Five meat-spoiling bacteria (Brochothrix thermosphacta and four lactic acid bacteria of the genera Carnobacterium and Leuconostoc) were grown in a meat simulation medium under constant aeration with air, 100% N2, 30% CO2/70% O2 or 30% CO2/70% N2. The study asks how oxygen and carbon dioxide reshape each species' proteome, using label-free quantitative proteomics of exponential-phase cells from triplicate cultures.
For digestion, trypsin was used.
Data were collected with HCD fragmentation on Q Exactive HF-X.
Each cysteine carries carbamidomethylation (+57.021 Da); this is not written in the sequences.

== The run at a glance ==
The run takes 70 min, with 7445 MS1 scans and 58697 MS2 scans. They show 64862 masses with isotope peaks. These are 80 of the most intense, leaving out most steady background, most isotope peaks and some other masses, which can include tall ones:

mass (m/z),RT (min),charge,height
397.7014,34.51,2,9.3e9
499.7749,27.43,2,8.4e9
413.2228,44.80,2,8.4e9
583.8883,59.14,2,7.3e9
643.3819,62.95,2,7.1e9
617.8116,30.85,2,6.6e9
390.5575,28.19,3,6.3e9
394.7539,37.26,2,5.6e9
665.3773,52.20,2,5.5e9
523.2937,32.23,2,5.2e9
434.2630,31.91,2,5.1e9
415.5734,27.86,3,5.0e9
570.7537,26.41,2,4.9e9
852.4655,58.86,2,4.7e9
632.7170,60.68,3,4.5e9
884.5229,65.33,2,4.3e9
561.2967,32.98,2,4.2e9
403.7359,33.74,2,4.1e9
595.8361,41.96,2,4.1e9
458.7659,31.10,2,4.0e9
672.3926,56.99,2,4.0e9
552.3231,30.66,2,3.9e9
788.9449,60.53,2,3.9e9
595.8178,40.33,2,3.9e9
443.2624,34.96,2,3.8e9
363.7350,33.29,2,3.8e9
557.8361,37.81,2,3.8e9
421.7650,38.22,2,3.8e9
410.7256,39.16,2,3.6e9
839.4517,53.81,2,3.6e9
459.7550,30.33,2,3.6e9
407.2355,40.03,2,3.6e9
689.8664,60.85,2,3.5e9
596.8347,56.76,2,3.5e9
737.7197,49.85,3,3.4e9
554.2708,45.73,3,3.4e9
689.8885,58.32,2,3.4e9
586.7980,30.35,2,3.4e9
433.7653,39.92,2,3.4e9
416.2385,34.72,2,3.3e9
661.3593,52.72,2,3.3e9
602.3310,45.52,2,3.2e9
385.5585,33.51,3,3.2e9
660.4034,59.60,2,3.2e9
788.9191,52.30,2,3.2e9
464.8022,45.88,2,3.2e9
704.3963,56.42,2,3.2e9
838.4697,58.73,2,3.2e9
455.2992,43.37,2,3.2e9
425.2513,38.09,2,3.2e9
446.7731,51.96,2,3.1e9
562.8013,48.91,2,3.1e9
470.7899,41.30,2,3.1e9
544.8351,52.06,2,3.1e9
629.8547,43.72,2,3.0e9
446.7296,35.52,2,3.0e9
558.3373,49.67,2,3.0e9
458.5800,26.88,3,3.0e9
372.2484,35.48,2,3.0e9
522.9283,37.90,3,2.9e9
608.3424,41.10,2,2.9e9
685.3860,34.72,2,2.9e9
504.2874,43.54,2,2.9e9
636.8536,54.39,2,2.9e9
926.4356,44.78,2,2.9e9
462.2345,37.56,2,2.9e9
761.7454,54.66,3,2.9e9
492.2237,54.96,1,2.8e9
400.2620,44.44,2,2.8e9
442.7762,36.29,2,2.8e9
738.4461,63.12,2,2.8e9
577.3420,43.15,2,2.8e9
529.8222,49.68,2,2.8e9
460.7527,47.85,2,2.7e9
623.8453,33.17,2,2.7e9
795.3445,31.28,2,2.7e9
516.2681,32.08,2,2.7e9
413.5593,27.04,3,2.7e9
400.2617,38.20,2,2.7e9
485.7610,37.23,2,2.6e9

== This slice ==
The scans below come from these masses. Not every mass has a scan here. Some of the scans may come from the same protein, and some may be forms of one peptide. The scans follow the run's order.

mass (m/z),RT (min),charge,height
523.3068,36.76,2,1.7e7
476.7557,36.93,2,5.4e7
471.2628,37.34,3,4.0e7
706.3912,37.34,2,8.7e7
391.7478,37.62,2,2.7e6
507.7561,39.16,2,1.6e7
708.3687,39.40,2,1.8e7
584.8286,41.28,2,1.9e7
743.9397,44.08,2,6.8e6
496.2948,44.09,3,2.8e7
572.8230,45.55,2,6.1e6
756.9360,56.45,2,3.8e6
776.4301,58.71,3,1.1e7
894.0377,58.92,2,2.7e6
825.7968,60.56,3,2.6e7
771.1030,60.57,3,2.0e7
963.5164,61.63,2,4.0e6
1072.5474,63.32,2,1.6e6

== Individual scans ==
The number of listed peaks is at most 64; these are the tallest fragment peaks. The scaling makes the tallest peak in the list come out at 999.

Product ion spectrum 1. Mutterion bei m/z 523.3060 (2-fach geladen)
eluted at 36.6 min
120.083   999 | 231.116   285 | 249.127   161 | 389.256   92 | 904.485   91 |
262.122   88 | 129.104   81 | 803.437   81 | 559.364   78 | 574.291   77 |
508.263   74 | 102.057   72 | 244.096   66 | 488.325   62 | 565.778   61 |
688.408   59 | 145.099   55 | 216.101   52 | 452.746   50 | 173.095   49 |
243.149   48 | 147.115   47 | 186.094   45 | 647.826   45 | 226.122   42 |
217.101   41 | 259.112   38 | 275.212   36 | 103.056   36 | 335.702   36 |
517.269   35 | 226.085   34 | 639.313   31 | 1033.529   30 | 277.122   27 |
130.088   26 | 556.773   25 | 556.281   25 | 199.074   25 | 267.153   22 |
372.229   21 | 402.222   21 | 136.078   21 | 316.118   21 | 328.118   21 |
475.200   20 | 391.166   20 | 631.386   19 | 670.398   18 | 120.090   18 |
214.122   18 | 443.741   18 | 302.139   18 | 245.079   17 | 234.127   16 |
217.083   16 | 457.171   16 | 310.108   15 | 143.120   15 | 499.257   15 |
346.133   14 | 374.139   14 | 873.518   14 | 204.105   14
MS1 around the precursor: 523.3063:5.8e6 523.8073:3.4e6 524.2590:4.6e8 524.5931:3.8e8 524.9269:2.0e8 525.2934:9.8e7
Hits:
- TAELTAAIQK (90%)
Source protein: Master regulator for biofilm formation via regulation of RNase Y (rnyA, A0A1D2L3A4)
Ions assigned:
120.083   999 (n/a) | 231.116   285 (n/a) | 249.127   161 (n/a) | 389.256   92 (n/a) | 904.485   91 (n/a) |
262.122   88 (n/a) | 129.104   81 (y1-H2O) | 803.437   81 (n/a) | 559.364   78 (n/a) | 574.291   77 (n/a) |
508.263   74 (n/a) | 102.057   72 (imm. E) | 244.096   66 (n/a) | 488.325   62 (n/a) | 565.778   61 (n/a) |
688.408   59 (n/a) | 145.099   55 (a2) | 216.101   52 (n/a) | 452.746   50 (n/a) | 173.095   49 (b2) |
243.149   48 (n/a) | 147.115   47 (y1) | 186.094   45 (n/a) | 647.826   45 (n/a) | 226.122   42 (n/a) |
217.101   41 (n/a) | 259.112   38 (n/a) | 275.212   36 (n/a) | 103.056   36 (n/a) | 335.702   36 (n/a) |
517.269   35 (n/a) | 226.085   34 (n/a) | 639.313   31 (n/a) | 1033.529   30 (n/a) | 277.122   27 (n/a) |
130.088   26 (y1-NH3) | 556.773   25 (n/a) | 556.281   25 (n/a) | 199.074   25 (n/a) | 267.153   22 (n/a) |
372.229   21 (n/a) | 402.222   21 (n/a) | 136.078   21 (n/a) | 316.118   21 (n/a) | 328.118   21 (n/a) |
475.200   20 (n/a) | 391.166   20 (n/a) | 631.386   19 (y6) | 670.398   18 (n/a) | 120.090   18 (n/a) |
214.122   18 (n/a) | 443.741   18 (n/a) | 302.139   18 (b3) | 245.079   17 (n/a) | 234.127   16 (n/a) |
217.083   16 (n/a) | 457.171   16 (n/a) | 310.108   15 (n/a) | 143.120   15 (n/a) | 499.257   15 (n/a) |
346.133   14 (n/a) | 374.139   14 (n/a) | 873.518   14 (y8) | 204.105   14 (n/a)
Likely also present: EFFNETDEAVNKK (3+), giving 275.21: y2, 277.12: b2, 389.26: y3, 488.33: y4, 559.36: y5, 688.41: y6, 803.44: y7, 904.49: y8, 1033.53: y9

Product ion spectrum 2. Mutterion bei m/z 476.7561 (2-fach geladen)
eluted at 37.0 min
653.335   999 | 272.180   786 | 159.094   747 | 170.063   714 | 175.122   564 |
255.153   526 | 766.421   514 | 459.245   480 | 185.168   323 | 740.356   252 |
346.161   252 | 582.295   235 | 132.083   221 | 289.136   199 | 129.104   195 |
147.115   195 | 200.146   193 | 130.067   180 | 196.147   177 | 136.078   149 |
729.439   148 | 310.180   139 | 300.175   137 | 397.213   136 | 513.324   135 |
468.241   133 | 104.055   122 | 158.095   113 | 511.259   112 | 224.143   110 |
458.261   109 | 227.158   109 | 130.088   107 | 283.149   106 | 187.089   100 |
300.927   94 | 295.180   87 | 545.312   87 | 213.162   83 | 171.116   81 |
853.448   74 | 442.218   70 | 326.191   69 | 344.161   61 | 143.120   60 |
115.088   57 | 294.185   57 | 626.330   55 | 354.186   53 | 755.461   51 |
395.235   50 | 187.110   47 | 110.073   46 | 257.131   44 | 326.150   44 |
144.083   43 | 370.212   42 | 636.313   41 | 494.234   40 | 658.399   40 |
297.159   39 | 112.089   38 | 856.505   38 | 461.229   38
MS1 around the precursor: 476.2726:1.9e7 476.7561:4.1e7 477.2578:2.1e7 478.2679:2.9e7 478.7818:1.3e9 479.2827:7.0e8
Hits:
- WLAANSYK (99%)
Source protein: Peptidase M15 (CNY62_01110, A0A291C123)
Ions assigned:
653.335   999 (y6) | 272.180   786 (a2) | 159.094   747 (imm. W) | 170.063   714 (n/a) | 175.122   564 (n/a) |
255.153   526 (n/a) | 766.421   514 (y7) | 459.245   480 (n/a) | 185.168   323 (n/a) | 740.356   252 (n/a) |
346.161   252 (n/a) | 582.295   235 (y5) | 132.083   221 (n/a) | 289.136   199 (n/a) | 129.104   195 (y1-H2O) |
147.115   195 (y1) | 200.146   193 (n/a) | 130.067   180 (n/a) | 196.147   177 (n/a) | 136.078   149 (imm. Y) |
729.439   148 (n/a) | 310.180   139 (y2) | 300.175   137 (b2) | 397.213   136 (y3) | 513.324   135 (n/a) |
468.241   133 (precursor-NH3++) | 104.055   122 (n/a) | 158.095   113 (n/a) | 511.259   112 (y4) | 224.143   110 (n/a) |
458.261   109 (n/a) | 227.158   109 (n/a) | 130.088   107 (y1-NH3) | 283.149   106 (n/a) | 187.089   100 (n/a) |
300.927   94 (n/a) | 295.180   87 (n/a) | 545.312   87 (n/a) | 213.162   83 (n/a) | 171.116   81 (n/a) |
853.448   74 (n/a) | 442.218   70 (n/a) | 326.191   69 (n/a) | 344.161   61 (AANS internal) | 143.120   60 (n/a) |
115.088   57 (n/a) | 294.185   57 (n/a) | 626.330   55 (n/a) | 354.186   53 (n/a) | 755.461   51 (n/a) |
395.235   50 (n/a) | 187.110   47 (n/a) | 110.073   46 (n/a) | 257.131   44 (n/a) | 326.150   44 (n/a) |
144.083   43 (n/a) | 370.212   42 (LAAN internal) | 636.313   41 (y6-NH3) | 494.234   40 (y4-NH3) | 658.399   40 (n/a) |
297.159   39 (n/a) | 112.089   38 (n/a) | 856.505   38 (n/a) | 461.229   38 (n/a)

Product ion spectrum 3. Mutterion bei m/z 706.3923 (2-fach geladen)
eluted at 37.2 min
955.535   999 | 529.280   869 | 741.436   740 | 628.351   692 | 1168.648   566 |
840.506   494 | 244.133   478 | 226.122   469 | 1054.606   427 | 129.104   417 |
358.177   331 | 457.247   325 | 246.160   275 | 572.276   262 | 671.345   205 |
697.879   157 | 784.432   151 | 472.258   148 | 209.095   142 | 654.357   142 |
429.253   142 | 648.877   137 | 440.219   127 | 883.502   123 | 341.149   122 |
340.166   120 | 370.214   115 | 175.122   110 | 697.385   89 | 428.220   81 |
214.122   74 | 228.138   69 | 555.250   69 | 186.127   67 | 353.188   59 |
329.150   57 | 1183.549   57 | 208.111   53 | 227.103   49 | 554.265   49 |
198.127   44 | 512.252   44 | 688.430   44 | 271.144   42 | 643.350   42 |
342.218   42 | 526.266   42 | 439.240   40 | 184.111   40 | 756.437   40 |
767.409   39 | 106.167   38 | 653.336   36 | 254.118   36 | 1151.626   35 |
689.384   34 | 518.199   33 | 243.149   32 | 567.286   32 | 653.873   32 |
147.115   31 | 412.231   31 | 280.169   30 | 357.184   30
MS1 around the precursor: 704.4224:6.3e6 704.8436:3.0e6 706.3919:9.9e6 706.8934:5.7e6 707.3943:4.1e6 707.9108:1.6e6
Hits:
- DKNVDVIVGPEAR (99%)
Source protein: Adenine phosphoribosyltransferase (apt, A0A1D2L5C2)
Ions assigned:
955.535   999 (y9) | 529.280   869 (y5) | 741.436   740 (y7) | 628.351   692 (y6) | 1168.648   566 (y11) |
840.506   494 (y8) | 244.133   478 (b2) | 226.122   469 (b2-H2O) | 1054.606   427 (y10) | 129.104   417 (n/a) |
358.177   331 (b3) | 457.247   325 (b4) | 246.160   275 (y2) | 572.276   262 (b5) | 671.345   205 (b6) |
697.879   157 (precursor-NH3++) | 784.432   151 (b7) | 472.258   148 (y4) | 209.095   142 (n/a) | 654.357   142 (n/a) |
429.253   142 (a4) | 648.877   137 (y12++) | 440.219   127 (b4-NH3) | 883.502   123 (b8) | 341.149   122 (b3-NH3) |
340.166   120 (b3-H2O) | 370.214   115 (n/a) | 175.122   110 (y1) | 697.385   89 (precursor-H2O++) | 428.220   81 (NVDV internal) |
214.122   74 (NV internal) | 228.138   69 (n/a) | 555.250   69 (b5-NH3) | 186.127   67 (NV-CO internal) | 353.188   59 (n/a) |
329.150   57 (NVD internal) | 1183.549   57 (n/a) | 208.111   53 (n/a) | 227.103   49 (b2-NH3) | 554.265   49 (b5-H2O) |
198.127   44 (n/a) | 512.252   44 (y5-NH3) | 688.430   44 (n/a) | 271.144   42 (n/a) | 643.350   42 (a6) |
342.218   42 (KNV internal) | 526.266   42 (n/a) | 439.240   40 (b4-H2O) | 184.111   40 (n/a) | 756.437   40 (a7) |
767.409   39 (b7-NH3) | 106.167   38 (n/a) | 653.336   36 (b6-H2O) | 254.118   36 (n/a) | 1151.626   35 (y11-NH3) |
689.384   34 (n/a) | 518.199   33 (n/a) | 243.149   32 (KN internal) | 567.286   32 (n/a) | 653.873   32 (n/a) |
147.115   31 (n/a) | 412.231   31 (n/a) | 280.169   30 (n/a) | 357.184   30 (n/a)

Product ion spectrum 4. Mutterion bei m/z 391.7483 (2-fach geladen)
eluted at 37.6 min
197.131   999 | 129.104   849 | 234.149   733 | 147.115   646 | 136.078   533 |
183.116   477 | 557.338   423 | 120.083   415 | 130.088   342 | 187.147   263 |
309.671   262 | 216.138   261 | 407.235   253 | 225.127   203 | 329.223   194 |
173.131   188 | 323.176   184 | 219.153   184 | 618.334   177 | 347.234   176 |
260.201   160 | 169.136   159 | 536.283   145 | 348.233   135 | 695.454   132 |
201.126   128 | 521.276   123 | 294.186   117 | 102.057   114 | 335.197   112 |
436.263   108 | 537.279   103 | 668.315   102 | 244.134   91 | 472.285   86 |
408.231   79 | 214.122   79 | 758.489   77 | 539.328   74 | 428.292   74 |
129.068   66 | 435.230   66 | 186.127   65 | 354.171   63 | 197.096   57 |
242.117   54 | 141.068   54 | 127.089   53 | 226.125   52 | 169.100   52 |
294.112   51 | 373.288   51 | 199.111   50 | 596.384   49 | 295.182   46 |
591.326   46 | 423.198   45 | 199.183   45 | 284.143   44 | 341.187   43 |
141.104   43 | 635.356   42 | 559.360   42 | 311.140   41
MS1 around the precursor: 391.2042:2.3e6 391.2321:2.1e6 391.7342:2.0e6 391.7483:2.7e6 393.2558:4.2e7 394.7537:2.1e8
Hits: no peptide assigned

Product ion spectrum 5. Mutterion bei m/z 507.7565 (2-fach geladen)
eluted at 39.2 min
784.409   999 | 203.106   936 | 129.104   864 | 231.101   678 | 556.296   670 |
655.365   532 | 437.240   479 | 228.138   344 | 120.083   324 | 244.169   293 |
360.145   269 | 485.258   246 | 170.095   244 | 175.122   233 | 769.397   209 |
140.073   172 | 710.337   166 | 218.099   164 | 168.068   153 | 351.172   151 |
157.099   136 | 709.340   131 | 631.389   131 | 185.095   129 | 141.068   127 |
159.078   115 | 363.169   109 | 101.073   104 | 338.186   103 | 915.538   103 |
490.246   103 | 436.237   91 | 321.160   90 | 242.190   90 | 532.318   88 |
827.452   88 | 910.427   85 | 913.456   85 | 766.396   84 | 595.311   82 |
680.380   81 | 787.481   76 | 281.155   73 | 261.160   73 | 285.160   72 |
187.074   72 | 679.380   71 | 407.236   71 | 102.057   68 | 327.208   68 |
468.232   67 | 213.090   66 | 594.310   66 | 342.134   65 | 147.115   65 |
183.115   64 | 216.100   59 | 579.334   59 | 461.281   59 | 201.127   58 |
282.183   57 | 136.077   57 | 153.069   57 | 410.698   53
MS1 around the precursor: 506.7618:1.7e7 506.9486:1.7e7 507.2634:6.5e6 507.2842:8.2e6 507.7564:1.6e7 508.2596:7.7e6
Hits:
- TEEVAFYR (99%)
Source protein: Master regulator for biofilm formation via regulation of RNase Y (rnyA, A0A1D2L3A4)
Ions assigned:
784.409   999 (y6) | 203.106   936 (a2) | 129.104   864 (n/a) | 231.101   678 (b2) | 556.296   670 (y4) |
655.365   532 (y5) | 437.240   479 (n/a) | 228.138   344 (n/a) | 120.083   324 (imm. F) | 244.169   293 (n/a) |
360.145   269 (b3) | 485.258   246 (y3) | 170.095   244 (n/a) | 175.122   233 (y1) | 769.397   209 (n/a) |
140.073   172 (n/a) | 710.337   166 (n/a) | 218.099   164 (n/a) | 168.068   153 (n/a) | 351.172   151 (n/a) |
157.099   136 (n/a) | 709.340   131 (n/a) | 631.389   131 (n/a) | 185.095   129 (n/a) | 141.068   127 (n/a) |
159.078   115 (n/a) | 363.169   109 (n/a) | 101.073   104 (n/a) | 338.186   103 (y2) | 915.538   103 (n/a) |
490.246   103 (n/a) | 436.237   91 (n/a) | 321.160   90 (y2-NH3) | 242.190   90 (n/a) | 532.318   88 (n/a) |
827.452   88 (n/a) | 910.427   85 (n/a) | 913.456   85 (y7) | 766.396   84 (y6-H2O) | 595.311   82 (n/a) |
680.380   81 (n/a) | 787.481   76 (n/a) | 281.155   73 (n/a) | 261.160   73 (n/a) | 285.160   72 (n/a) |
187.074   72 (n/a) | 679.380   71 (n/a) | 407.236   71 (n/a) | 102.057   68 (imm. E) | 327.208   68 (n/a) |
468.232   67 (y3-NH3) | 213.090   66 (b2-H2O) | 594.310   66 (n/a) | 342.134   65 (b3-H2O) | 147.115   65 (n/a) |
183.115   64 (n/a) | 216.100   59 (n/a) | 579.334   59 (n/a) | 461.281   59 (n/a) | 201.127   58 (n/a) |
282.183   57 (n/a) | 136.077   57 (imm. Y) | 153.069   57 (n/a) | 410.698   53 (n/a)

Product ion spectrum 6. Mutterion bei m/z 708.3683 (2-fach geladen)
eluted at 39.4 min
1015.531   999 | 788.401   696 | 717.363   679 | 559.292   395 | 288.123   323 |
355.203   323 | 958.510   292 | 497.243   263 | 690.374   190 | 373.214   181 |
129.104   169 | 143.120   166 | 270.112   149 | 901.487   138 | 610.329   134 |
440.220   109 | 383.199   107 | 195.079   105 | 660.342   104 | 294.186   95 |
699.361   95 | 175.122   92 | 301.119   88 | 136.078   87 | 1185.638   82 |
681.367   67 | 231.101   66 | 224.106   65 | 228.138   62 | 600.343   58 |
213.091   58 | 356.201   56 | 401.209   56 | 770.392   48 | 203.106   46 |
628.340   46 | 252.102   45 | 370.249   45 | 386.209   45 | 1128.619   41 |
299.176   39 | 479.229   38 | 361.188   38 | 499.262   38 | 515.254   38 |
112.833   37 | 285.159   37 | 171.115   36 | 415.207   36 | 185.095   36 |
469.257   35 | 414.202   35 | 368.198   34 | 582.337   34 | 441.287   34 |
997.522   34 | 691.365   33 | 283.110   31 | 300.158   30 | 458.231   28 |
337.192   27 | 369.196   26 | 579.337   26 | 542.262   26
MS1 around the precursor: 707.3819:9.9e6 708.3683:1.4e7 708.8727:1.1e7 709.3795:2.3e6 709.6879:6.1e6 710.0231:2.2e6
Hits:
- ETGIGGLAGTPTGER (99%)
Source protein: L-serine dehydratase (sdaAA, A0A1D2LXS2)
Ions assigned:
1015.531   999 (y11) | 788.401   696 (y8) | 717.363   679 (y7) | 559.292   395 (y5) | 288.123   323 (b3) |
355.203   323 (n/a) | 958.510   292 (y10) | 497.243   263 (b6-H2O) | 690.374   190 (n/a) | 373.214   181 (a4) |
129.104   169 (n/a) | 143.120   166 (GI-CO internal) | 270.112   149 (b3-H2O) | 901.487   138 (y9) | 610.329   134 (b7-H2O) |
440.220   109 (b5-H2O) | 383.199   107 (b4-H2O) | 195.079   105 (n/a) | 660.342   104 (y6) | 294.186   95 (n/a) |
699.361   95 (precursor-H2O++) | 175.122   92 (y1) | 301.119   88 (n/a) | 136.078   87 (n/a) | 1185.638   82 (y13) |
681.367   67 (b8-H2O) | 231.101   66 (b2) | 224.106   65 (n/a) | 228.138   62 (GIG internal) | 600.343   58 (a7) |
213.091   58 (b2-H2O) | 356.201   56 (n/a) | 401.209   56 (b4) | 770.392   48 (y8-H2O) | 203.106   46 (a2) |
628.340   46 (b7) | 252.102   45 (n/a) | 370.249   45 (n/a) | 386.209   45 (n/a) | 1128.619   41 (y12) |
299.176   39 (GGLA internal) | 479.229   38 (n/a) | 361.188   38 (y3) | 499.262   38 (y11-H2O++) | 515.254   38 (b6) |
112.833   37 (n/a) | 285.159   37 (GIGG internal) | 171.115   36 (GI internal) | 415.207   36 (n/a) | 185.095   36 (n/a) |
469.257   35 (n/a) | 414.202   35 (n/a) | 368.198   34 (n/a) | 582.337   34 (n/a) | 441.287   34 (n/a) |
997.522   34 (y11-H2O) | 691.365   33 (n/a) | 283.110   31 (n/a) | 300.158   30 (TPT internal) | 458.231   28 (b5) |
337.192   27 (n/a) | 369.196   26 (n/a) | 579.337   26 (n/a) | 542.262   26 (y5-NH3)

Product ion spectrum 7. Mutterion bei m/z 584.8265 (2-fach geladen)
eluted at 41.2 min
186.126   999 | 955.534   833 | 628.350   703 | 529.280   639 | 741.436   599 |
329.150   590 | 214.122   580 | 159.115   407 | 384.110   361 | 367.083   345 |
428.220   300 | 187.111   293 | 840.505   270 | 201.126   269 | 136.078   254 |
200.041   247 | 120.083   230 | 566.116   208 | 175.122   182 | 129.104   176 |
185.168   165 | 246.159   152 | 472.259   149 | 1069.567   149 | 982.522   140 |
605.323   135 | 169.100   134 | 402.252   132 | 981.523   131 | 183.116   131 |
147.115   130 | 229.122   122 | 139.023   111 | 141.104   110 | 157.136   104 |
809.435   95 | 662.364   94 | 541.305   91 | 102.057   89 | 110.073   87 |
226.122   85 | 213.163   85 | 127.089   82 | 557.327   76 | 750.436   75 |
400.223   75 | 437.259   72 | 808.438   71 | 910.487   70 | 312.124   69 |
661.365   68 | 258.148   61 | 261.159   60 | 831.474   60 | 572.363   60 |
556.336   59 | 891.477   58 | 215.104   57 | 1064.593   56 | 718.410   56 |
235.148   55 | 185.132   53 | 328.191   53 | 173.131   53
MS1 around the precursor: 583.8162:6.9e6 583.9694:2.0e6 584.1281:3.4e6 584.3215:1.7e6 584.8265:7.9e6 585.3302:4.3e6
Relative to scan 3, this peptide measures about 243.13 Da lighter. Recurring here: that scan's y1, y2, y4, y5, y6, y7, y8 and y9. Moved by the same mass: scan 3's b4 to 214.12 (b2 here), b5 to 329.15 (b3 here), b6 to 428.22 (b4 here), b7 to 541.31 (b5 here).
Hits:
- NVDVIVGPEAR (99%)
Source protein: Adenine phosphoribosyltransferase (apt, A0A1D2L5C2)
Ions assigned:
186.126   999 (a2) | 955.534   833 (y9) | 628.350   703 (y6) | 529.280   639 (y5) | 741.436   599 (y7) |
329.150   590 (b3) | 214.122   580 (b2) | 159.115   407 (n/a) | 384.110   361 (n/a) | 367.083   345 (n/a) |
428.220   300 (b4) | 187.111   293 (VD-CO internal) | 840.505   270 (y8) | 201.126   269 (n/a) | 136.078   254 (n/a) |
200.041   247 (n/a) | 120.083   230 (n/a) | 566.116   208 (n/a) | 175.122   182 (y1) | 129.104   176 (n/a) |
185.168   165 (VI-CO internal) | 246.159   152 (y2) | 472.259   149 (y4) | 1069.567   149 (n/a) | 982.522   140 (n/a) |
605.323   135 (n/a) | 169.100   134 (n/a) | 402.252   132 (n/a) | 981.523   131 (n/a) | 183.116   131 (n/a) |
147.115   130 (n/a) | 229.122   122 (n/a) | 139.023   111 (n/a) | 141.104   110 (n/a) | 157.136   104 (n/a) |
809.435   95 (n/a) | 662.364   94 (n/a) | 541.305   91 (b5) | 102.057   89 (imm. E) | 110.073   87 (n/a) |
226.122   85 (n/a) | 213.163   85 (VI internal) | 127.089   82 (n/a) | 557.327   76 (n/a) | 750.436   75 (n/a) |
400.223   75 (a4) | 437.259   72 (n/a) | 808.438   71 (n/a) | 910.487   70 (n/a) | 312.124   69 (b3-NH3) |
661.365   68 (n/a) | 258.148   61 (n/a) | 261.159   60 (n/a) | 831.474   60 (n/a) | 572.363   60 (n/a) |
556.336   59 (n/a) | 891.477   58 (n/a) | 215.104   57 (VD internal) | 1064.593   56 (n/a) | 718.410   56 (n/a) |
235.148   55 (n/a) | 185.132   53 (n/a) | 328.191   53 (DVI internal) | 173.131   53 (n/a)

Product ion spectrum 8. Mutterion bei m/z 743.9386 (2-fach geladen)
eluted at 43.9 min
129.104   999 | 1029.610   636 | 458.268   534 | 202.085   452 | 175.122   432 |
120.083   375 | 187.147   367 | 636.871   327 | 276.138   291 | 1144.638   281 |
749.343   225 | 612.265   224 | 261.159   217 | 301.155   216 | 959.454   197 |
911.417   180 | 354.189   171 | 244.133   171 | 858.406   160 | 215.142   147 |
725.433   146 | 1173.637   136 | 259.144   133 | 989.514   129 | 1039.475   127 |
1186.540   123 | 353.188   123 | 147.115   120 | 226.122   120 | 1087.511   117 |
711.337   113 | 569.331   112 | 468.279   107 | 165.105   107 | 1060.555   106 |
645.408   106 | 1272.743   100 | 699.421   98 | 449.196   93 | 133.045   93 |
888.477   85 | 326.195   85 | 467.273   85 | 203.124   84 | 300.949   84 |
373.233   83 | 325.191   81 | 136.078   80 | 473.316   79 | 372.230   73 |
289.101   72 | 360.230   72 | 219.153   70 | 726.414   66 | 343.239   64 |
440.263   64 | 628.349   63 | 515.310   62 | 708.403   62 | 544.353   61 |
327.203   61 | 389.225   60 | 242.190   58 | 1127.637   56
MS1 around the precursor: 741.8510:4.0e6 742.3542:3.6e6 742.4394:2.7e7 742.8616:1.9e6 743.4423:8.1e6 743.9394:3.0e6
Hits:
- TLKDPSSITALVNK (99%)
Source protein: Peptidase M15 (CNY62_01110, A0A291C123)
Ions assigned:
129.104   999 (y1-H2O) | 1029.610   636 (y10) | 458.268   534 (b4) | 202.085   452 (n/a) | 175.122   432 (n/a) |
120.083   375 (n/a) | 187.147   367 (a2) | 636.871   327 (y12++) | 276.138   291 (n/a) | 1144.638   281 (y11) |
749.343   225 (n/a) | 612.265   224 (n/a) | 261.159   217 (y2) | 301.155   216 (n/a) | 959.454   197 (n/a) |
911.417   180 (n/a) | 354.189   171 (n/a) | 244.133   171 (y2-NH3) | 858.406   160 (n/a) | 215.142   147 (b2) |
725.433   146 (n/a) | 1173.637   136 (n/a) | 259.144   133 (n/a) | 989.514   129 (n/a) | 1039.475   127 (n/a) |
1186.540   123 (n/a) | 353.188   123 (n/a) | 147.115   120 (y1) | 226.122   120 (n/a) | 1087.511   117 (n/a) |
711.337   113 (n/a) | 569.331   112 (n/a) | 468.279   107 (n/a) | 165.105   107 (n/a) | 1060.555   106 (n/a) |
645.408   106 (y6) | 1272.743   100 (y12) | 699.421   98 (n/a) | 449.196   93 (n/a) | 133.045   93 (n/a) |
888.477   85 (n/a) | 326.195   85 (n/a) | 467.273   85 (n/a) | 203.124   84 (n/a) | 300.949   84 (n/a) |
373.233   83 (n/a) | 325.191   81 (n/a) | 136.078   80 (n/a) | 473.316   79 (y4) | 372.230   73 (n/a) |
289.101   72 (n/a) | 360.230   72 (y3) | 219.153   70 (n/a) | 726.414   66 (n/a) | 343.239   64 (b3) |
440.263   64 (n/a) | 628.349   63 (n/a) | 515.310   62 (y10++) | 708.403   62 (n/a) | 544.353   61 (y5) |
327.203   61 (n/a) | 389.225   60 (n/a) | 242.190   58 (n/a) | 1127.637   56 (n/a)

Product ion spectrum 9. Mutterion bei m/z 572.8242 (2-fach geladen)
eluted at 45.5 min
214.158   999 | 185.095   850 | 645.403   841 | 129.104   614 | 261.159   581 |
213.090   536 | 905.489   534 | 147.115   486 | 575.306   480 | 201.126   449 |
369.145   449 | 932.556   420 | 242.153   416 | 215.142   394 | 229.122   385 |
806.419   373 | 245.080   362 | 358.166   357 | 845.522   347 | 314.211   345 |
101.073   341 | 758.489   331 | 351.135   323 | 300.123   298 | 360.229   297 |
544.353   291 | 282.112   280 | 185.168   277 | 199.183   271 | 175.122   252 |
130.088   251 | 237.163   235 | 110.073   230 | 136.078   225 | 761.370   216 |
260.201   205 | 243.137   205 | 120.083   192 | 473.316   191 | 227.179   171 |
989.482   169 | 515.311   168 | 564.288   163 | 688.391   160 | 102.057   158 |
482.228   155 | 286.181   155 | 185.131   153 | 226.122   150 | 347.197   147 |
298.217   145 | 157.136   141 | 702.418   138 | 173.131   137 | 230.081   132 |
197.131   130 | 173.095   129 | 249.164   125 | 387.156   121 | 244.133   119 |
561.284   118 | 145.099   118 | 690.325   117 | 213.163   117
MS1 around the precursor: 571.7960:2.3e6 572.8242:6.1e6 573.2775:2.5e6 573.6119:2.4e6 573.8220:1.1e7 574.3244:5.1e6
Relative to scan 8, this peptide measures about 342.23 Da lighter. Recurring here: scan 8's y1, y2, y3, y4, y5, y6 and y10++.
Hits:
- DPSSITALVNK (99%)
Source protein: Peptidase M15 (CNY62_01110, A0A291C123)
Ions assigned:
214.158   999 (n/a) | 185.095   850 (a2) | 645.403   841 (y6) | 129.104   614 (y1-H2O) | 261.159   581 (y2) |
213.090   536 (b2) | 905.489   534 (n/a) | 147.115   486 (y1) | 575.306   480 (n/a) | 201.126   449 (n/a) |
369.145   449 (b4-H2O) | 932.556   420 (y9) | 242.153   416 (n/a) | 215.142   394 (n/a) | 229.122   385 (n/a) |
806.419   373 (n/a) | 245.080   362 (n/a) | 358.166   357 (n/a) | 845.522   347 (y8) | 314.211   345 (n/a) |
101.073   341 (n/a) | 758.489   331 (y7) | 351.135   323 (n/a) | 300.123   298 (b3) | 360.229   297 (y3) |
544.353   291 (y5) | 282.112   280 (b3-H2O) | 185.168   277 (n/a) | 199.183   271 (n/a) | 175.122   252 (n/a) |
130.088   251 (y1-NH3) | 237.163   235 (n/a) | 110.073   230 (n/a) | 136.078   225 (n/a) | 761.370   216 (n/a) |
260.201   205 (n/a) | 243.137   205 (n/a) | 120.083   192 (n/a) | 473.316   191 (y4) | 227.179   171 (n/a) |
989.482   169 (n/a) | 515.311   168 (y10++) | 564.288   163 (n/a) | 688.391   160 (n/a) | 102.057   158 (n/a) |
482.228   155 (b5-H2O) | 286.181   155 (ITA internal) | 185.131   153 (n/a) | 226.122   150 (n/a) | 347.197   147 (n/a) |
298.217   145 (n/a) | 157.136   141 (n/a) | 702.418   138 (n/a) | 173.131   137 (n/a) | 230.081   132 (n/a) |
197.131   130 (n/a) | 173.095   129 (n/a) | 249.164   125 (n/a) | 387.156   121 (b4) | 244.133   119 (y2-NH3) |
561.284   118 (n/a) | 145.099   118 (n/a) | 690.325   117 (n/a) | 213.163   117 (n/a)

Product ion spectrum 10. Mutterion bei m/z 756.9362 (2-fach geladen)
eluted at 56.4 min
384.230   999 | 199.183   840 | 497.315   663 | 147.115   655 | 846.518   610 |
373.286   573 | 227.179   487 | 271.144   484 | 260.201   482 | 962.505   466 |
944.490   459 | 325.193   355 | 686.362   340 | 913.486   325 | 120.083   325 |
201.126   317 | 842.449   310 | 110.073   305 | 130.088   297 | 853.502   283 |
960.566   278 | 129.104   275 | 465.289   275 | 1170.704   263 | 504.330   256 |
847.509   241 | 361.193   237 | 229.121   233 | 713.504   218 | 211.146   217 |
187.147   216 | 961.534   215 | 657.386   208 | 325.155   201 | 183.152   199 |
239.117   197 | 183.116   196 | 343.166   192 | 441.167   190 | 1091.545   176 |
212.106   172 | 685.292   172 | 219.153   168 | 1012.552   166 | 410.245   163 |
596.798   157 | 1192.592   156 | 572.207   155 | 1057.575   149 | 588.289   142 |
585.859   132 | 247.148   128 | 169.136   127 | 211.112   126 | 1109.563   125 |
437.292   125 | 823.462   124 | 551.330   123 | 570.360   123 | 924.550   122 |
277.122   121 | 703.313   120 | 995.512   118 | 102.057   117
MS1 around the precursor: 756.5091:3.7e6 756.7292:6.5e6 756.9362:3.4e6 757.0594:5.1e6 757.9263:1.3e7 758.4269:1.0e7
Hits:
- EVNPLNPVVFTVGK (90%)
Source protein: Putative amidohydrolase, amaA (BTBSAS_40081, A0A2X0QXY6)
Ions assigned:
384.230   999 (n/a) | 199.183   840 (n/a) | 497.315   663 (n/a) | 147.115   655 (y1) | 846.518   610 (y8) |
373.286   573 (n/a) | 227.179   487 (n/a) | 271.144   484 (n/a) | 260.201   482 (n/a) | 962.505   466 (n/a) |
944.490   459 (n/a) | 325.193   355 (NPL internal) | 686.362   340 (n/a) | 913.486   325 (n/a) | 120.083   325 (imm. F) |
201.126   317 (a2) | 842.449   310 (n/a) | 110.073   305 (n/a) | 130.088   297 (y1-NH3) | 853.502   283 (n/a) |
960.566   278 (y9) | 129.104   275 (y1-H2O) | 465.289   275 (n/a) | 1170.704   263 (y11) | 504.330   256 (n/a) |
847.509   241 (n/a) | 361.193   237 (n/a) | 229.121   233 (b2) | 713.504   218 (n/a) | 211.146   217 (n/a) |
187.147   216 (n/a) | 961.534   215 (n/a) | 657.386   208 (n/a) | 325.155   201 (b3-H2O) | 183.152   199 (n/a) |
239.117   197 (n/a) | 183.116   196 (n/a) | 343.166   192 (b3) | 441.167   190 (n/a) | 1091.545   176 (n/a) |
212.106   172 (n/a) | 685.292   172 (n/a) | 219.153   168 (n/a) | 1012.552   166 (n/a) | 410.245   163 (NPVV internal) |
596.798   157 (n/a) | 1192.592   156 (n/a) | 572.207   155 (n/a) | 1057.575   149 (n/a) | 588.289   142 (n/a) |
585.859   132 (y11++) | 247.148   128 (n/a) | 169.136   127 (n/a) | 211.112   126 (b2-H2O) | 1109.563   125 (n/a) |
437.292   125 (n/a) | 823.462   124 (n/a) | 551.330   123 (y5) | 570.360   123 (n/a) | 924.550   122 (n/a) |
277.122   121 (n/a) | 703.313   120 (n/a) | 995.512   118 (n/a) | 102.057   117 (a1)
Likely also present: ILFEVAGVPEDVAR (2+), giving 227.18: b2, 686.36: y6, 842.45: y8, 913.49: y9, 1012.55: y10

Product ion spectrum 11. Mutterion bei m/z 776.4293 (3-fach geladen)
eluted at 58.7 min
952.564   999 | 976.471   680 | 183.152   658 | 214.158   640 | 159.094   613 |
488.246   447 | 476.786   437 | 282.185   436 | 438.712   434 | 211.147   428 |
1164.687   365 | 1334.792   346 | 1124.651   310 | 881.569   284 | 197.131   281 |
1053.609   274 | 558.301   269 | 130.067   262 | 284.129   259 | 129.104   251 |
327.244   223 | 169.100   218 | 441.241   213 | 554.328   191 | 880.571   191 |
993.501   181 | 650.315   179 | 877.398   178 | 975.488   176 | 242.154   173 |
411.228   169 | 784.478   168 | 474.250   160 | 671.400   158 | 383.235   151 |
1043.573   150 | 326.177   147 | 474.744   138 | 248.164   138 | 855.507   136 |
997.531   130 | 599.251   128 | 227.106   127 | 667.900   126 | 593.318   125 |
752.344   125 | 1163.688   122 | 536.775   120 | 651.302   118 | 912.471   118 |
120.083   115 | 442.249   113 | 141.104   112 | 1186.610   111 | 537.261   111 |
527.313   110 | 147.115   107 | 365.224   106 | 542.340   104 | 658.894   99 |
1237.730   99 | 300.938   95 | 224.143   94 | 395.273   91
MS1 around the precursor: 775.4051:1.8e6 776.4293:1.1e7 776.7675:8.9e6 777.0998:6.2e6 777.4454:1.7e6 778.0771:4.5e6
Hits:
- QIAAM[+15.9949]HPEVPLATPALLFYTK (99%)
Source protein: Glyoxalase/bleomycin resistance/extradiol dioxygenase family protein (CNY62_04665, A0A1D2LUW3)
Ions assigned:
952.564   999 (y8) | 976.471   680 (b9-NH3) | 183.152   658 (PL-CO internal) | 214.158   640 (a2) | 159.094   613 (n/a) |
488.246   447 (b9-H2O++) | 476.786   437 (y8++) | 282.185   436 (PLA internal) | 438.712   434 (b8-H2O++) | 211.147   428 (PL internal) |
1164.687   365 (n/a) | 1334.792   346 (y12) | 1124.651   310 (y10) | 881.569   284 (n/a) | 197.131   281 (VP internal) |
1053.609   274 (y9) | 558.301   269 (y4) | 130.067   262 (n/a) | 284.129   259 (n/a) | 129.104   251 (y1-H2O) |
327.244   223 (n/a) | 169.100   218 (PA internal) | 441.241   213 (n/a) | 554.328   191 (n/a) | 880.571   191 (n/a) |
993.501   181 (b9) | 650.315   179 (b6-H2O) | 877.398   178 (b8-NH3) | 975.488   176 (b9-H2O) | 242.154   173 (b2) |
411.228   169 (y3) | 784.478   168 (y6) | 474.250   160 (n/a) | 671.400   158 (n/a) | 383.235   151 (PLAT internal) |
1043.573   150 (y19++) | 326.177   147 (PEV internal) | 474.744   138 (n/a) | 248.164   138 (y2) | 855.507   136 (y7) |
997.531   130 (n/a) | 599.251   128 (n/a) | 227.106   127 (PE internal) | 667.900   126 (y12++) | 593.318   125 (b11-H2O++) |
752.344   125 (n/a) | 1163.688   122 (n/a) | 536.775   120 (b10-H2O++) | 651.302   118 (b6-NH3) | 912.471   118 (n/a) |
120.083   115 (imm. F) | 442.249   113 (n/a) | 141.104   112 (PA-CO internal) | 1186.610   111 (b11-NH3) | 537.261   111 (b10-NH3++) |
527.313   110 (y9++) | 147.115   107 (y1) | 365.224   106 (n/a) | 542.340   104 (PALLF internal) | 658.894   99 (y12-H2O++) |
1237.730   99 (y11) | 300.938   95 (n/a) | 224.143   94 (b2-H2O) | 395.273   91 (PALL internal)

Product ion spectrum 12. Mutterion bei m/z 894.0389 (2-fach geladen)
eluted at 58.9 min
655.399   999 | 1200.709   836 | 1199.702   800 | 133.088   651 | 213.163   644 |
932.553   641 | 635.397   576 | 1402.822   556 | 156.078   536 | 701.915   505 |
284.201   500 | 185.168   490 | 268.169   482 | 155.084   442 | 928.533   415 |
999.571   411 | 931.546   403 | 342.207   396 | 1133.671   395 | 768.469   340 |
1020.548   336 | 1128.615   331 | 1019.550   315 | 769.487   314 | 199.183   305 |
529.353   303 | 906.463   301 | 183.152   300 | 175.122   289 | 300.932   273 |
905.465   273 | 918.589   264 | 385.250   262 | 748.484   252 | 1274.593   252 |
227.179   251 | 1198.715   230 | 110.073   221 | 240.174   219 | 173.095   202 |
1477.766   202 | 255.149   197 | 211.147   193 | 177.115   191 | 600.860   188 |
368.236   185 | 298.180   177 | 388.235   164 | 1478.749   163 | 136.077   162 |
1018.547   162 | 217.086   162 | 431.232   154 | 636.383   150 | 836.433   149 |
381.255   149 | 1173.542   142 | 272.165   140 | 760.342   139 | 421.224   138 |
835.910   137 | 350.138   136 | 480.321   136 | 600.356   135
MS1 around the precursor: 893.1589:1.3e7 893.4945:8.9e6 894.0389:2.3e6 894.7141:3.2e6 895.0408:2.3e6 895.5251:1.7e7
Hits:
- IVATPTAGSAGILPAVLVH (99%)
Source protein: L-serine dehydratase (sdaAA, A0A1D2LXS2)
Ions assigned:
655.399   999 (n/a) | 1200.709   836 (n/a) | 1199.702   800 (n/a) | 133.088   651 (n/a) | 213.163   644 (b2) |
932.553   641 (n/a) | 635.397   576 (y6) | 1402.822   556 (y15) | 156.078   536 (y1) | 701.915   505 (y15++) |
284.201   500 (b3) | 185.168   490 (a2) | 268.169   482 (PAV internal) | 155.084   442 (n/a) | 928.533   415 (n/a) |
999.571   411 (n/a) | 931.546   403 (n/a) | 342.207   396 (n/a) | 1133.671   395 (n/a) | 768.469   340 (n/a) |
1020.548   336 (n/a) | 1128.615   331 (n/a) | 1019.550   315 (n/a) | 769.487   314 (n/a) | 199.183   305 (n/a) |
529.353   303 (n/a) | 906.463   301 (n/a) | 183.152   300 (n/a) | 175.122   289 (n/a) | 300.932   273 (n/a) |
905.465   273 (n/a) | 918.589   264 (y9) | 385.250   262 (b4) | 748.484   252 (y7) | 1274.593   252 (n/a) |
227.179   251 (n/a) | 1198.715   230 (n/a) | 110.073   221 (imm. H) | 240.174   219 (n/a) | 173.095   202 (n/a) |
1477.766   202 (n/a) | 255.149   197 (y2) | 211.147   193 (n/a) | 177.115   191 (n/a) | 600.860   188 (n/a) |
368.236   185 (y3) | 298.180   177 (n/a) | 388.235   164 (n/a) | 1478.749   163 (n/a) | 136.077   162 (n/a) |
1018.547   162 (n/a) | 217.086   162 (n/a) | 431.232   154 (n/a) | 636.383   150 (b7-H2O) | 836.433   149 (n/a) |
381.255   149 (GILP internal) | 1173.542   142 (n/a) | 272.165   140 (VAT internal) | 760.342   139 (n/a) | 421.224   138 (n/a) |
835.910   137 (n/a) | 350.138   136 (n/a) | 480.321   136 (PAVLV internal) | 600.356   135 (n/a)

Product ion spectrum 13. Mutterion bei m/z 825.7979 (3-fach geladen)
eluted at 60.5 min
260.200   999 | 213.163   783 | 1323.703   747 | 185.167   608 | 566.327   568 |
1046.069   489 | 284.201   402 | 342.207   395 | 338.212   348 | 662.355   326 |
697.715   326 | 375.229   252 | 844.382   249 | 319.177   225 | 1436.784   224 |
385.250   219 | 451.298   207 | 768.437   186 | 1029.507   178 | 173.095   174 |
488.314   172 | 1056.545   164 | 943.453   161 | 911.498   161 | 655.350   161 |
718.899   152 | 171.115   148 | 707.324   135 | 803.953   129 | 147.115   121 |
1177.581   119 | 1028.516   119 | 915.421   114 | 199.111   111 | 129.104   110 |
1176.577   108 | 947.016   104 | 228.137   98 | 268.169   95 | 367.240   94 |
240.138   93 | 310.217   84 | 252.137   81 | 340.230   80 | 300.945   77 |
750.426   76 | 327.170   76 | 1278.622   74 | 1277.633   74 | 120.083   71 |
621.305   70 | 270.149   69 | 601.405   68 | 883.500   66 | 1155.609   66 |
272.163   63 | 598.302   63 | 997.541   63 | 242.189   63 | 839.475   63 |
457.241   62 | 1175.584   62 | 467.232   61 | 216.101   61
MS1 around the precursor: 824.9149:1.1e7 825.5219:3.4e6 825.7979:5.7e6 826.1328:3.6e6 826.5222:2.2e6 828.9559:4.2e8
Relative to scan 12, this peptide measures about 688.31 Da heavier. The peaks in common include that scan's b2, b3 and b4. Moved by the same mass: that scan's y1 to 844.38 (y7 here), y2 to 943.45 (y8 here), y3 to 1056.55 (y9 here), y6 to 1323.70 (y12 here), y7 to 1436.78 (y13 here).
Hits:
- IVATPTAGSAGILPAVLVHCLDSGR (99%)
Source protein: L-serine dehydratase (sdaAA, A0A1D2LXS2)
Ions assigned:
260.200   999 (n/a) | 213.163   783 (b2) | 1323.703   747 (y12) | 185.167   608 (a2) | 566.327   568 (n/a) |
1046.069   489 (y21++) | 284.201   402 (b3) | 342.207   395 (n/a) | 338.212   348 (n/a) | 662.355   326 (y12++) |
697.715   326 (n/a) | 375.229   252 (n/a) | 844.382   249 (y7) | 319.177   225 (y3) | 1436.784   224 (y13) |
385.250   219 (b4) | 451.298   207 (n/a) | 768.437   186 (n/a) | 1029.507   178 (n/a) | 173.095   174 (AT internal) |
488.314   172 (n/a) | 1056.545   164 (y9) | 943.453   161 (y8) | 911.498   161 (y18++) | 655.350   161 (n/a) |
718.899   152 (y13++) | 171.115   148 (VA internal) | 707.324   135 (y6) | 803.953   129 (y15++) | 147.115   121 (n/a) |
1177.581   119 (n/a) | 1028.516   119 (n/a) | 915.421   114 (n/a) | 199.111   111 (TP internal) | 129.104   110 (n/a) |
1176.577   108 (n/a) | 947.016   104 (y19++) | 228.137   98 (n/a) | 268.169   95 (PAV internal) | 367.240   94 (b4-H2O) |
240.138   93 (n/a) | 310.217   84 (n/a) | 252.137   81 (ATP-H2O internal) | 340.230   80 (n/a) | 300.945   77 (n/a) |
750.426   76 (n/a) | 327.170   76 (PTAG internal) | 1278.622   74 (n/a) | 1277.633   74 (n/a) | 120.083   71 (n/a) |
621.305   70 (n/a) | 270.149   69 (ATP internal) | 601.405   68 (n/a) | 883.500   66 (n/a) | 1155.609   66 (y10) |
272.163   63 (VAT internal) | 598.302   63 (n/a) | 997.541   63 (y20++) | 242.189   63 (n/a) | 839.475   63 (y16++) |
457.241   62 (n/a) | 1175.584   62 (n/a) | 467.232   61 (n/a) | 216.101   61 (AGS internal)

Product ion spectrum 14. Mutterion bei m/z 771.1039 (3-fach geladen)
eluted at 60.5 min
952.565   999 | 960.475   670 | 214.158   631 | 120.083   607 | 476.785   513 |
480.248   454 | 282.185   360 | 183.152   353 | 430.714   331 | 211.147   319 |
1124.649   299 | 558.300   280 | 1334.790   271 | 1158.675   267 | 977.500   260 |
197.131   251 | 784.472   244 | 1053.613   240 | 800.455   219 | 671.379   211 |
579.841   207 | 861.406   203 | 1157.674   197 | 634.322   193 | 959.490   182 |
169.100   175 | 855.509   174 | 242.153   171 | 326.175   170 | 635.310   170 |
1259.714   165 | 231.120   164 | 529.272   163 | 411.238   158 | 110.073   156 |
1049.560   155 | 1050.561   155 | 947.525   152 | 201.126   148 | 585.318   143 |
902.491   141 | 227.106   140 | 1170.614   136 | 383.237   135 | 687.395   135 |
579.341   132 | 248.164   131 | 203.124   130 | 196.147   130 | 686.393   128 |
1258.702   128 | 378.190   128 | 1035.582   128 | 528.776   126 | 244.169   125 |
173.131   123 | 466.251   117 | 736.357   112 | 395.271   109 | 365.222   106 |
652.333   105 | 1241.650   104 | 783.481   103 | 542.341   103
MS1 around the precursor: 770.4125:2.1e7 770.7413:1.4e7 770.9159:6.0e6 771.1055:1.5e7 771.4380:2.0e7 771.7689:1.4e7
Compared with scan 11, this peptide measures about 15.98 Da lighter. Recurring here: that scan's y4, y6, y7, y8, y8++, y9, y10 and y12. Shifted by that mass, divided by the ion's charge: that scan's y19++ to 1035.58.
Hits:
- QIAAMHPEVPLATPALLFYTK (99%)
Source protein: Glyoxalase/bleomycin resistance/extradiol dioxygenase family protein (CNY62_04665, A0A1D2LUW3)
Ions assigned:
952.565   999 (y8) | 960.475   670 (b9-NH3) | 214.158   631 (a2) | 120.083   607 (imm. F) | 476.785   513 (y8++) |
480.248   454 (b9-H2O++) | 282.185   360 (PLA internal) | 183.152   353 (PL-CO internal) | 430.714   331 (b8-H2O++) | 211.147   319 (PL internal) |
1124.649   299 (y10) | 558.300   280 (y4) | 1334.790   271 (y12) | 1158.675   267 (n/a) | 977.500   260 (b9) |
197.131   251 (VP internal) | 784.472   244 (y6) | 1053.613   240 (y9) | 800.455   219 (n/a) | 671.379   211 (y5) |
579.841   207 (n/a) | 861.406   203 (b8-NH3) | 1157.674   197 (n/a) | 634.322   193 (b6-H2O) | 959.490   182 (b9-H2O) |
169.100   175 (PA internal) | 855.509   174 (y7) | 242.153   171 (b2) | 326.175   170 (PEV internal) | 635.310   170 (b6-NH3) |
1259.714   165 (n/a) | 231.120   164 (n/a) | 529.272   163 (b10-NH3++) | 411.238   158 (n/a) | 110.073   156 (imm. H) |
1049.560   155 (n/a) | 1050.561   155 (n/a) | 947.525   152 (n/a) | 201.126   148 (n/a) | 585.318   143 (b11-H2O++) |
902.491   141 (n/a) | 227.106   140 (PE internal) | 1170.614   136 (b11-NH3) | 383.237   135 (PLAT internal) | 687.395   135 (n/a) |
579.341   132 (n/a) | 248.164   131 (y2) | 203.124   130 (n/a) | 196.147   130 (n/a) | 686.393   128 (n/a) |
1258.702   128 (n/a) | 378.190   128 (n/a) | 1035.582   128 (y19++) | 528.776   126 (b10-H2O++) | 244.169   125 (n/a) |
173.131   123 (n/a) | 466.251   117 (n/a) | 736.357   112 (n/a) | 395.271   109 (PALL internal) | 365.222   106 (n/a) |
652.333   105 (b6) | 1241.650   104 (b12-NH3) | 783.481   103 (n/a) | 542.341   103 (PALLF internal)

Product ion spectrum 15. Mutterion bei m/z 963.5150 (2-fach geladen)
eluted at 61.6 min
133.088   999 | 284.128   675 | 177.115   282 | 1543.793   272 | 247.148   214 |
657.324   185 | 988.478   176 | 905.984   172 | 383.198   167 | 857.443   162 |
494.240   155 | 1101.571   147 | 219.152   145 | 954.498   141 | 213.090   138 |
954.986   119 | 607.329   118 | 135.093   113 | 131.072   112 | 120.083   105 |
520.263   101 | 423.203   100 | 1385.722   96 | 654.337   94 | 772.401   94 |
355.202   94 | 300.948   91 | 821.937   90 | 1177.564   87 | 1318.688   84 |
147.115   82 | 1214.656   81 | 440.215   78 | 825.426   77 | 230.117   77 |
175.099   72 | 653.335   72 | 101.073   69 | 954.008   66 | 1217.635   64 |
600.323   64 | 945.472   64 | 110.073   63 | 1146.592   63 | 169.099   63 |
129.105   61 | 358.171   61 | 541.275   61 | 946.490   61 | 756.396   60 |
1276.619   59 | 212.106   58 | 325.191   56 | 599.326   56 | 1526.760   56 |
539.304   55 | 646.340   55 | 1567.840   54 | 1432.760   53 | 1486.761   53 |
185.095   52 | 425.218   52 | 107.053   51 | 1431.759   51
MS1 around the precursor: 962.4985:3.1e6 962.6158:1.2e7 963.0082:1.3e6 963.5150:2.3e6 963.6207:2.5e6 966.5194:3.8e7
Hits:
- N[+0.9840]GLHALTAEAAADMALAGVK isolated at M+1 (70%)
Source protein: L-serine dehydratase (sdaAA, A0A1D2LXS2), if the peptide is right
Ions assigned:
133.088   999 (n/a) | 284.128   675 (n/a) | 177.115   282 (n/a) | 1543.793   272 (n/a) | 247.148   214 (n/a) |
657.324   185 (n/a) | 988.478   176 (n/a) | 905.984   172 (n/a) | 383.198   167 (n/a) | 857.443   162 (n/a) |
494.240   155 (b5) | 1101.571   147 (n/a) | 219.152   145 (n/a) | 954.498   141 (precursor-NH3++) | 213.090   138 (n/a) |
954.986   119 (n/a) | 607.329   118 (b6) | 135.093   113 (n/a) | 131.072   112 (n/a) | 120.083   105 (n/a) |
520.263   101 (n/a) | 423.203   100 (b4) | 1385.722   96 (n/a) | 654.337   94 (n/a) | 772.401   94 (n/a) |
355.202   94 (n/a) | 300.948   91 (n/a) | 821.937   90 (n/a) | 1177.564   87 (n/a) | 1318.688   84 (y14) |
147.115   82 (y1) | 1214.656   81 (n/a) | 440.215   78 (n/a) | 825.426   77 (n/a) | 230.117   77 (n/a) |
175.099   72 (n/a) | 653.335   72 (n/a) | 101.073   69 (n/a) | 954.008   66 (precursor-H2O++) | 1217.635   64 (y13) |
600.323   64 (y13-H2O++) | 945.472   64 (n/a) | 110.073   63 (imm. H) | 1146.592   63 (y12) | 169.099   63 (n/a) |
129.105   61 (y1-H2O) | 358.171   61 (n/a) | 541.275   61 (n/a) | 946.490   61 (n/a) | 756.396   60 (n/a) |
1276.619   59 (n/a) | 212.106   58 (n/a) | 325.191   56 (n/a) | 599.326   56 (n/a) | 1526.760   56 (n/a) |
539.304   55 (n/a) | 646.340   55 (n/a) | 1567.840   54 (n/a) | 1432.760   53 (y15 13C) | 1486.761   53 (n/a) |
185.095   52 (n/a) | 425.218   52 (n/a) | 107.053   51 (n/a) | 1431.759   51 (y15)

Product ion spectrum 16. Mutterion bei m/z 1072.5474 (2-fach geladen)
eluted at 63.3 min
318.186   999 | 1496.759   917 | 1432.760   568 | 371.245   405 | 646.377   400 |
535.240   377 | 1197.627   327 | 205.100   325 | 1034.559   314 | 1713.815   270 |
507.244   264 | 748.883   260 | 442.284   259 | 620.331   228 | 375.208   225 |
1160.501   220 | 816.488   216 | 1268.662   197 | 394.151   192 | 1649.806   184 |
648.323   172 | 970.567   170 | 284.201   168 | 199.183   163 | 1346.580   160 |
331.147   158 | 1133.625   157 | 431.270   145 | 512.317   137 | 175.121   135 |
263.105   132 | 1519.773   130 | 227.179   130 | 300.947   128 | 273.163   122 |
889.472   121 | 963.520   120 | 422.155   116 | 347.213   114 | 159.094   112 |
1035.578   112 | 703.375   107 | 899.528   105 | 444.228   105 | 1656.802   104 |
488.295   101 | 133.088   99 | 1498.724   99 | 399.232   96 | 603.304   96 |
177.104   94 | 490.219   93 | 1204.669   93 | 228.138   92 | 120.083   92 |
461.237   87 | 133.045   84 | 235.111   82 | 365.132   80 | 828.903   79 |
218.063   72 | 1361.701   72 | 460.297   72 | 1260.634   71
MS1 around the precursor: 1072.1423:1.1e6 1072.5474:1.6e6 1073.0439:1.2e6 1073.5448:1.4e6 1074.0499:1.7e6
Hits:
- GFIIGCPMAYAM[+15.9949]GIGFAPVR (99%)
Source protein: Adenine phosphoribosyltransferase (apt, A0A1D2L5C2)
Ions assigned:
318.186   999 (b3) | 1496.759   917 (y14) | 1432.760   568 (y14-CH4SO) | 371.245   405 (y3) | 646.377   400 (y6) |
535.240   377 (n/a) | 1197.627   327 (y11) | 205.100   325 (b2) | 1034.559   314 (y10) | 1713.815   270 (y16) |
507.244   264 (n/a) | 748.883   260 (y14++) | 442.284   259 (y4) | 620.331   228 (a6) | 375.208   225 (GIGF internal) |
1160.501   220 (n/a) | 816.488   216 (y8) | 1268.662   197 (y12) | 394.151   192 (n/a) | 1649.806   184 (y16-CH4SO) |
648.323   172 (b6) | 970.567   170 (y10-CH4SO) | 284.201   168 (IIG internal) | 199.183   163 (II-CO internal) | 1346.580   160 (n/a) |
331.147   158 (IGC internal) | 1133.625   157 (y11-CH4SO) | 431.270   145 (b4) | 512.317   137 (n/a) | 175.121   135 (y1) |
263.105   132 (n/a) | 1519.773   130 (n/a) | 227.179   130 (II internal) | 300.947   128 (n/a) | 273.163   122 (n/a) |
889.472   121 (n/a) | 963.520   120 (y9) | 422.155   116 (n/a) | 347.213   114 (n/a) | 159.094   112 (n/a) |
1035.578   112 (n/a) | 703.375   107 (n/a) | 899.528   105 (y9-CH4SO) | 444.228   105 (n/a) | 1656.802   104 (y15) |
488.295   101 (b5) | 133.088   99 (n/a) | 1498.724   99 (n/a) | 399.232   96 (n/a) | 603.304   96 (n/a) |
177.104   94 (a2) | 490.219   93 (n/a) | 1204.669   93 (y12-CH4SO) | 228.138   92 (GIG internal) | 120.083   92 (imm. F) |
461.237   87 (n/a) | 133.045   84 (imm. C(cam)) | 235.111   82 (AY internal) | 365.132   80 (n/a) | 828.903   79 (y15++) |
218.063   72 (GC internal) | 1361.701   72 (n/a) | 460.297   72 (a5) | 1260.634   71 (n/a)

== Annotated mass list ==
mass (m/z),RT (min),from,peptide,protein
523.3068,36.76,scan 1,TAELTAAIQK,rnyA
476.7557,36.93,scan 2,WLAANSYK,Peptidase M15 (A0A291C123)
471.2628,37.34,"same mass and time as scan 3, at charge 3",DKNVDVIVGPEAR,apt
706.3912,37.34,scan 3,DKNVDVIVGPEAR,apt
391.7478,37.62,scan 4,unlabelled,-
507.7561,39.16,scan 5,TEEVAFYR,rnyA
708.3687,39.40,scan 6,ETGIGGLAGTPTGER,sdaAA
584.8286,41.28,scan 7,NVDVIVGPEAR,apt
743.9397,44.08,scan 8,TLKDPSSITALVNK,Peptidase M15 (A0A291C123)
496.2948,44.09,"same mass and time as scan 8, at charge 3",TLKDPSSITALVNK,Peptidase M15 (A0A291C123)
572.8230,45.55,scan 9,DPSSITALVNK,Peptidase M15 (A0A291C123)
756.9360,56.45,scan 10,EVNPLNPVVFTVGK,"Putative amidohydrolase, amaA (A0A2X0QXY6)"
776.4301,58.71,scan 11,QIAAM[+15.9949]HPEVPLATPALLFYTK,Glyoxalase/bleomycin resistance/extradiol dioxygenase family protein (A0A1D2LUW3)
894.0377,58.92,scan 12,IVATPTAGSAGILPAVLVH,sdaAA
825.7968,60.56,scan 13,IVATPTAGSAGILPAVLVHCLDSGR,sdaAA
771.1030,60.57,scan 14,QIAAMHPEVPLATPALLFYTK,Glyoxalase/bleomycin resistance/extradiol dioxygenase family protein (A0A1D2LUW3)
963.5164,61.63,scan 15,N[+0.9840]GLHALTAEAAADMALAGVK isolated at M+1 (uncertain),"sdaAA, if the peptide is right"
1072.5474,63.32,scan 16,GFIIGCPMAYAM[+15.9949]GIGFAPVR,apt

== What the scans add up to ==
- Scans 1 and 5: 2 peptides of Master regulator for biofilm formation via regulation of RNase Y (rnyA, A0A1D2L3A4). These scans cover residues 11-28 of its 122 residues.
- Scans 2, 8 and 9: 3 peptides of Peptidase M15 (CNY62_01110, A0A291C123). These scans cover residues 8-21 and 143-150 of its 205 residues.
- Scans 3, 7 and 16: 3 peptides of Adenine phosphoribosyltransferase (apt, A0A1D2L5C2). These scans cover residues 49-81 of its 173 residues.
- Scans 6, 12 and 13: 3 peptides of L-serine dehydratase (sdaAA, A0A1D2LXS2). These scans cover residues 111-135 and 269-283 of its 300 residues. Scan 15 may belong here too.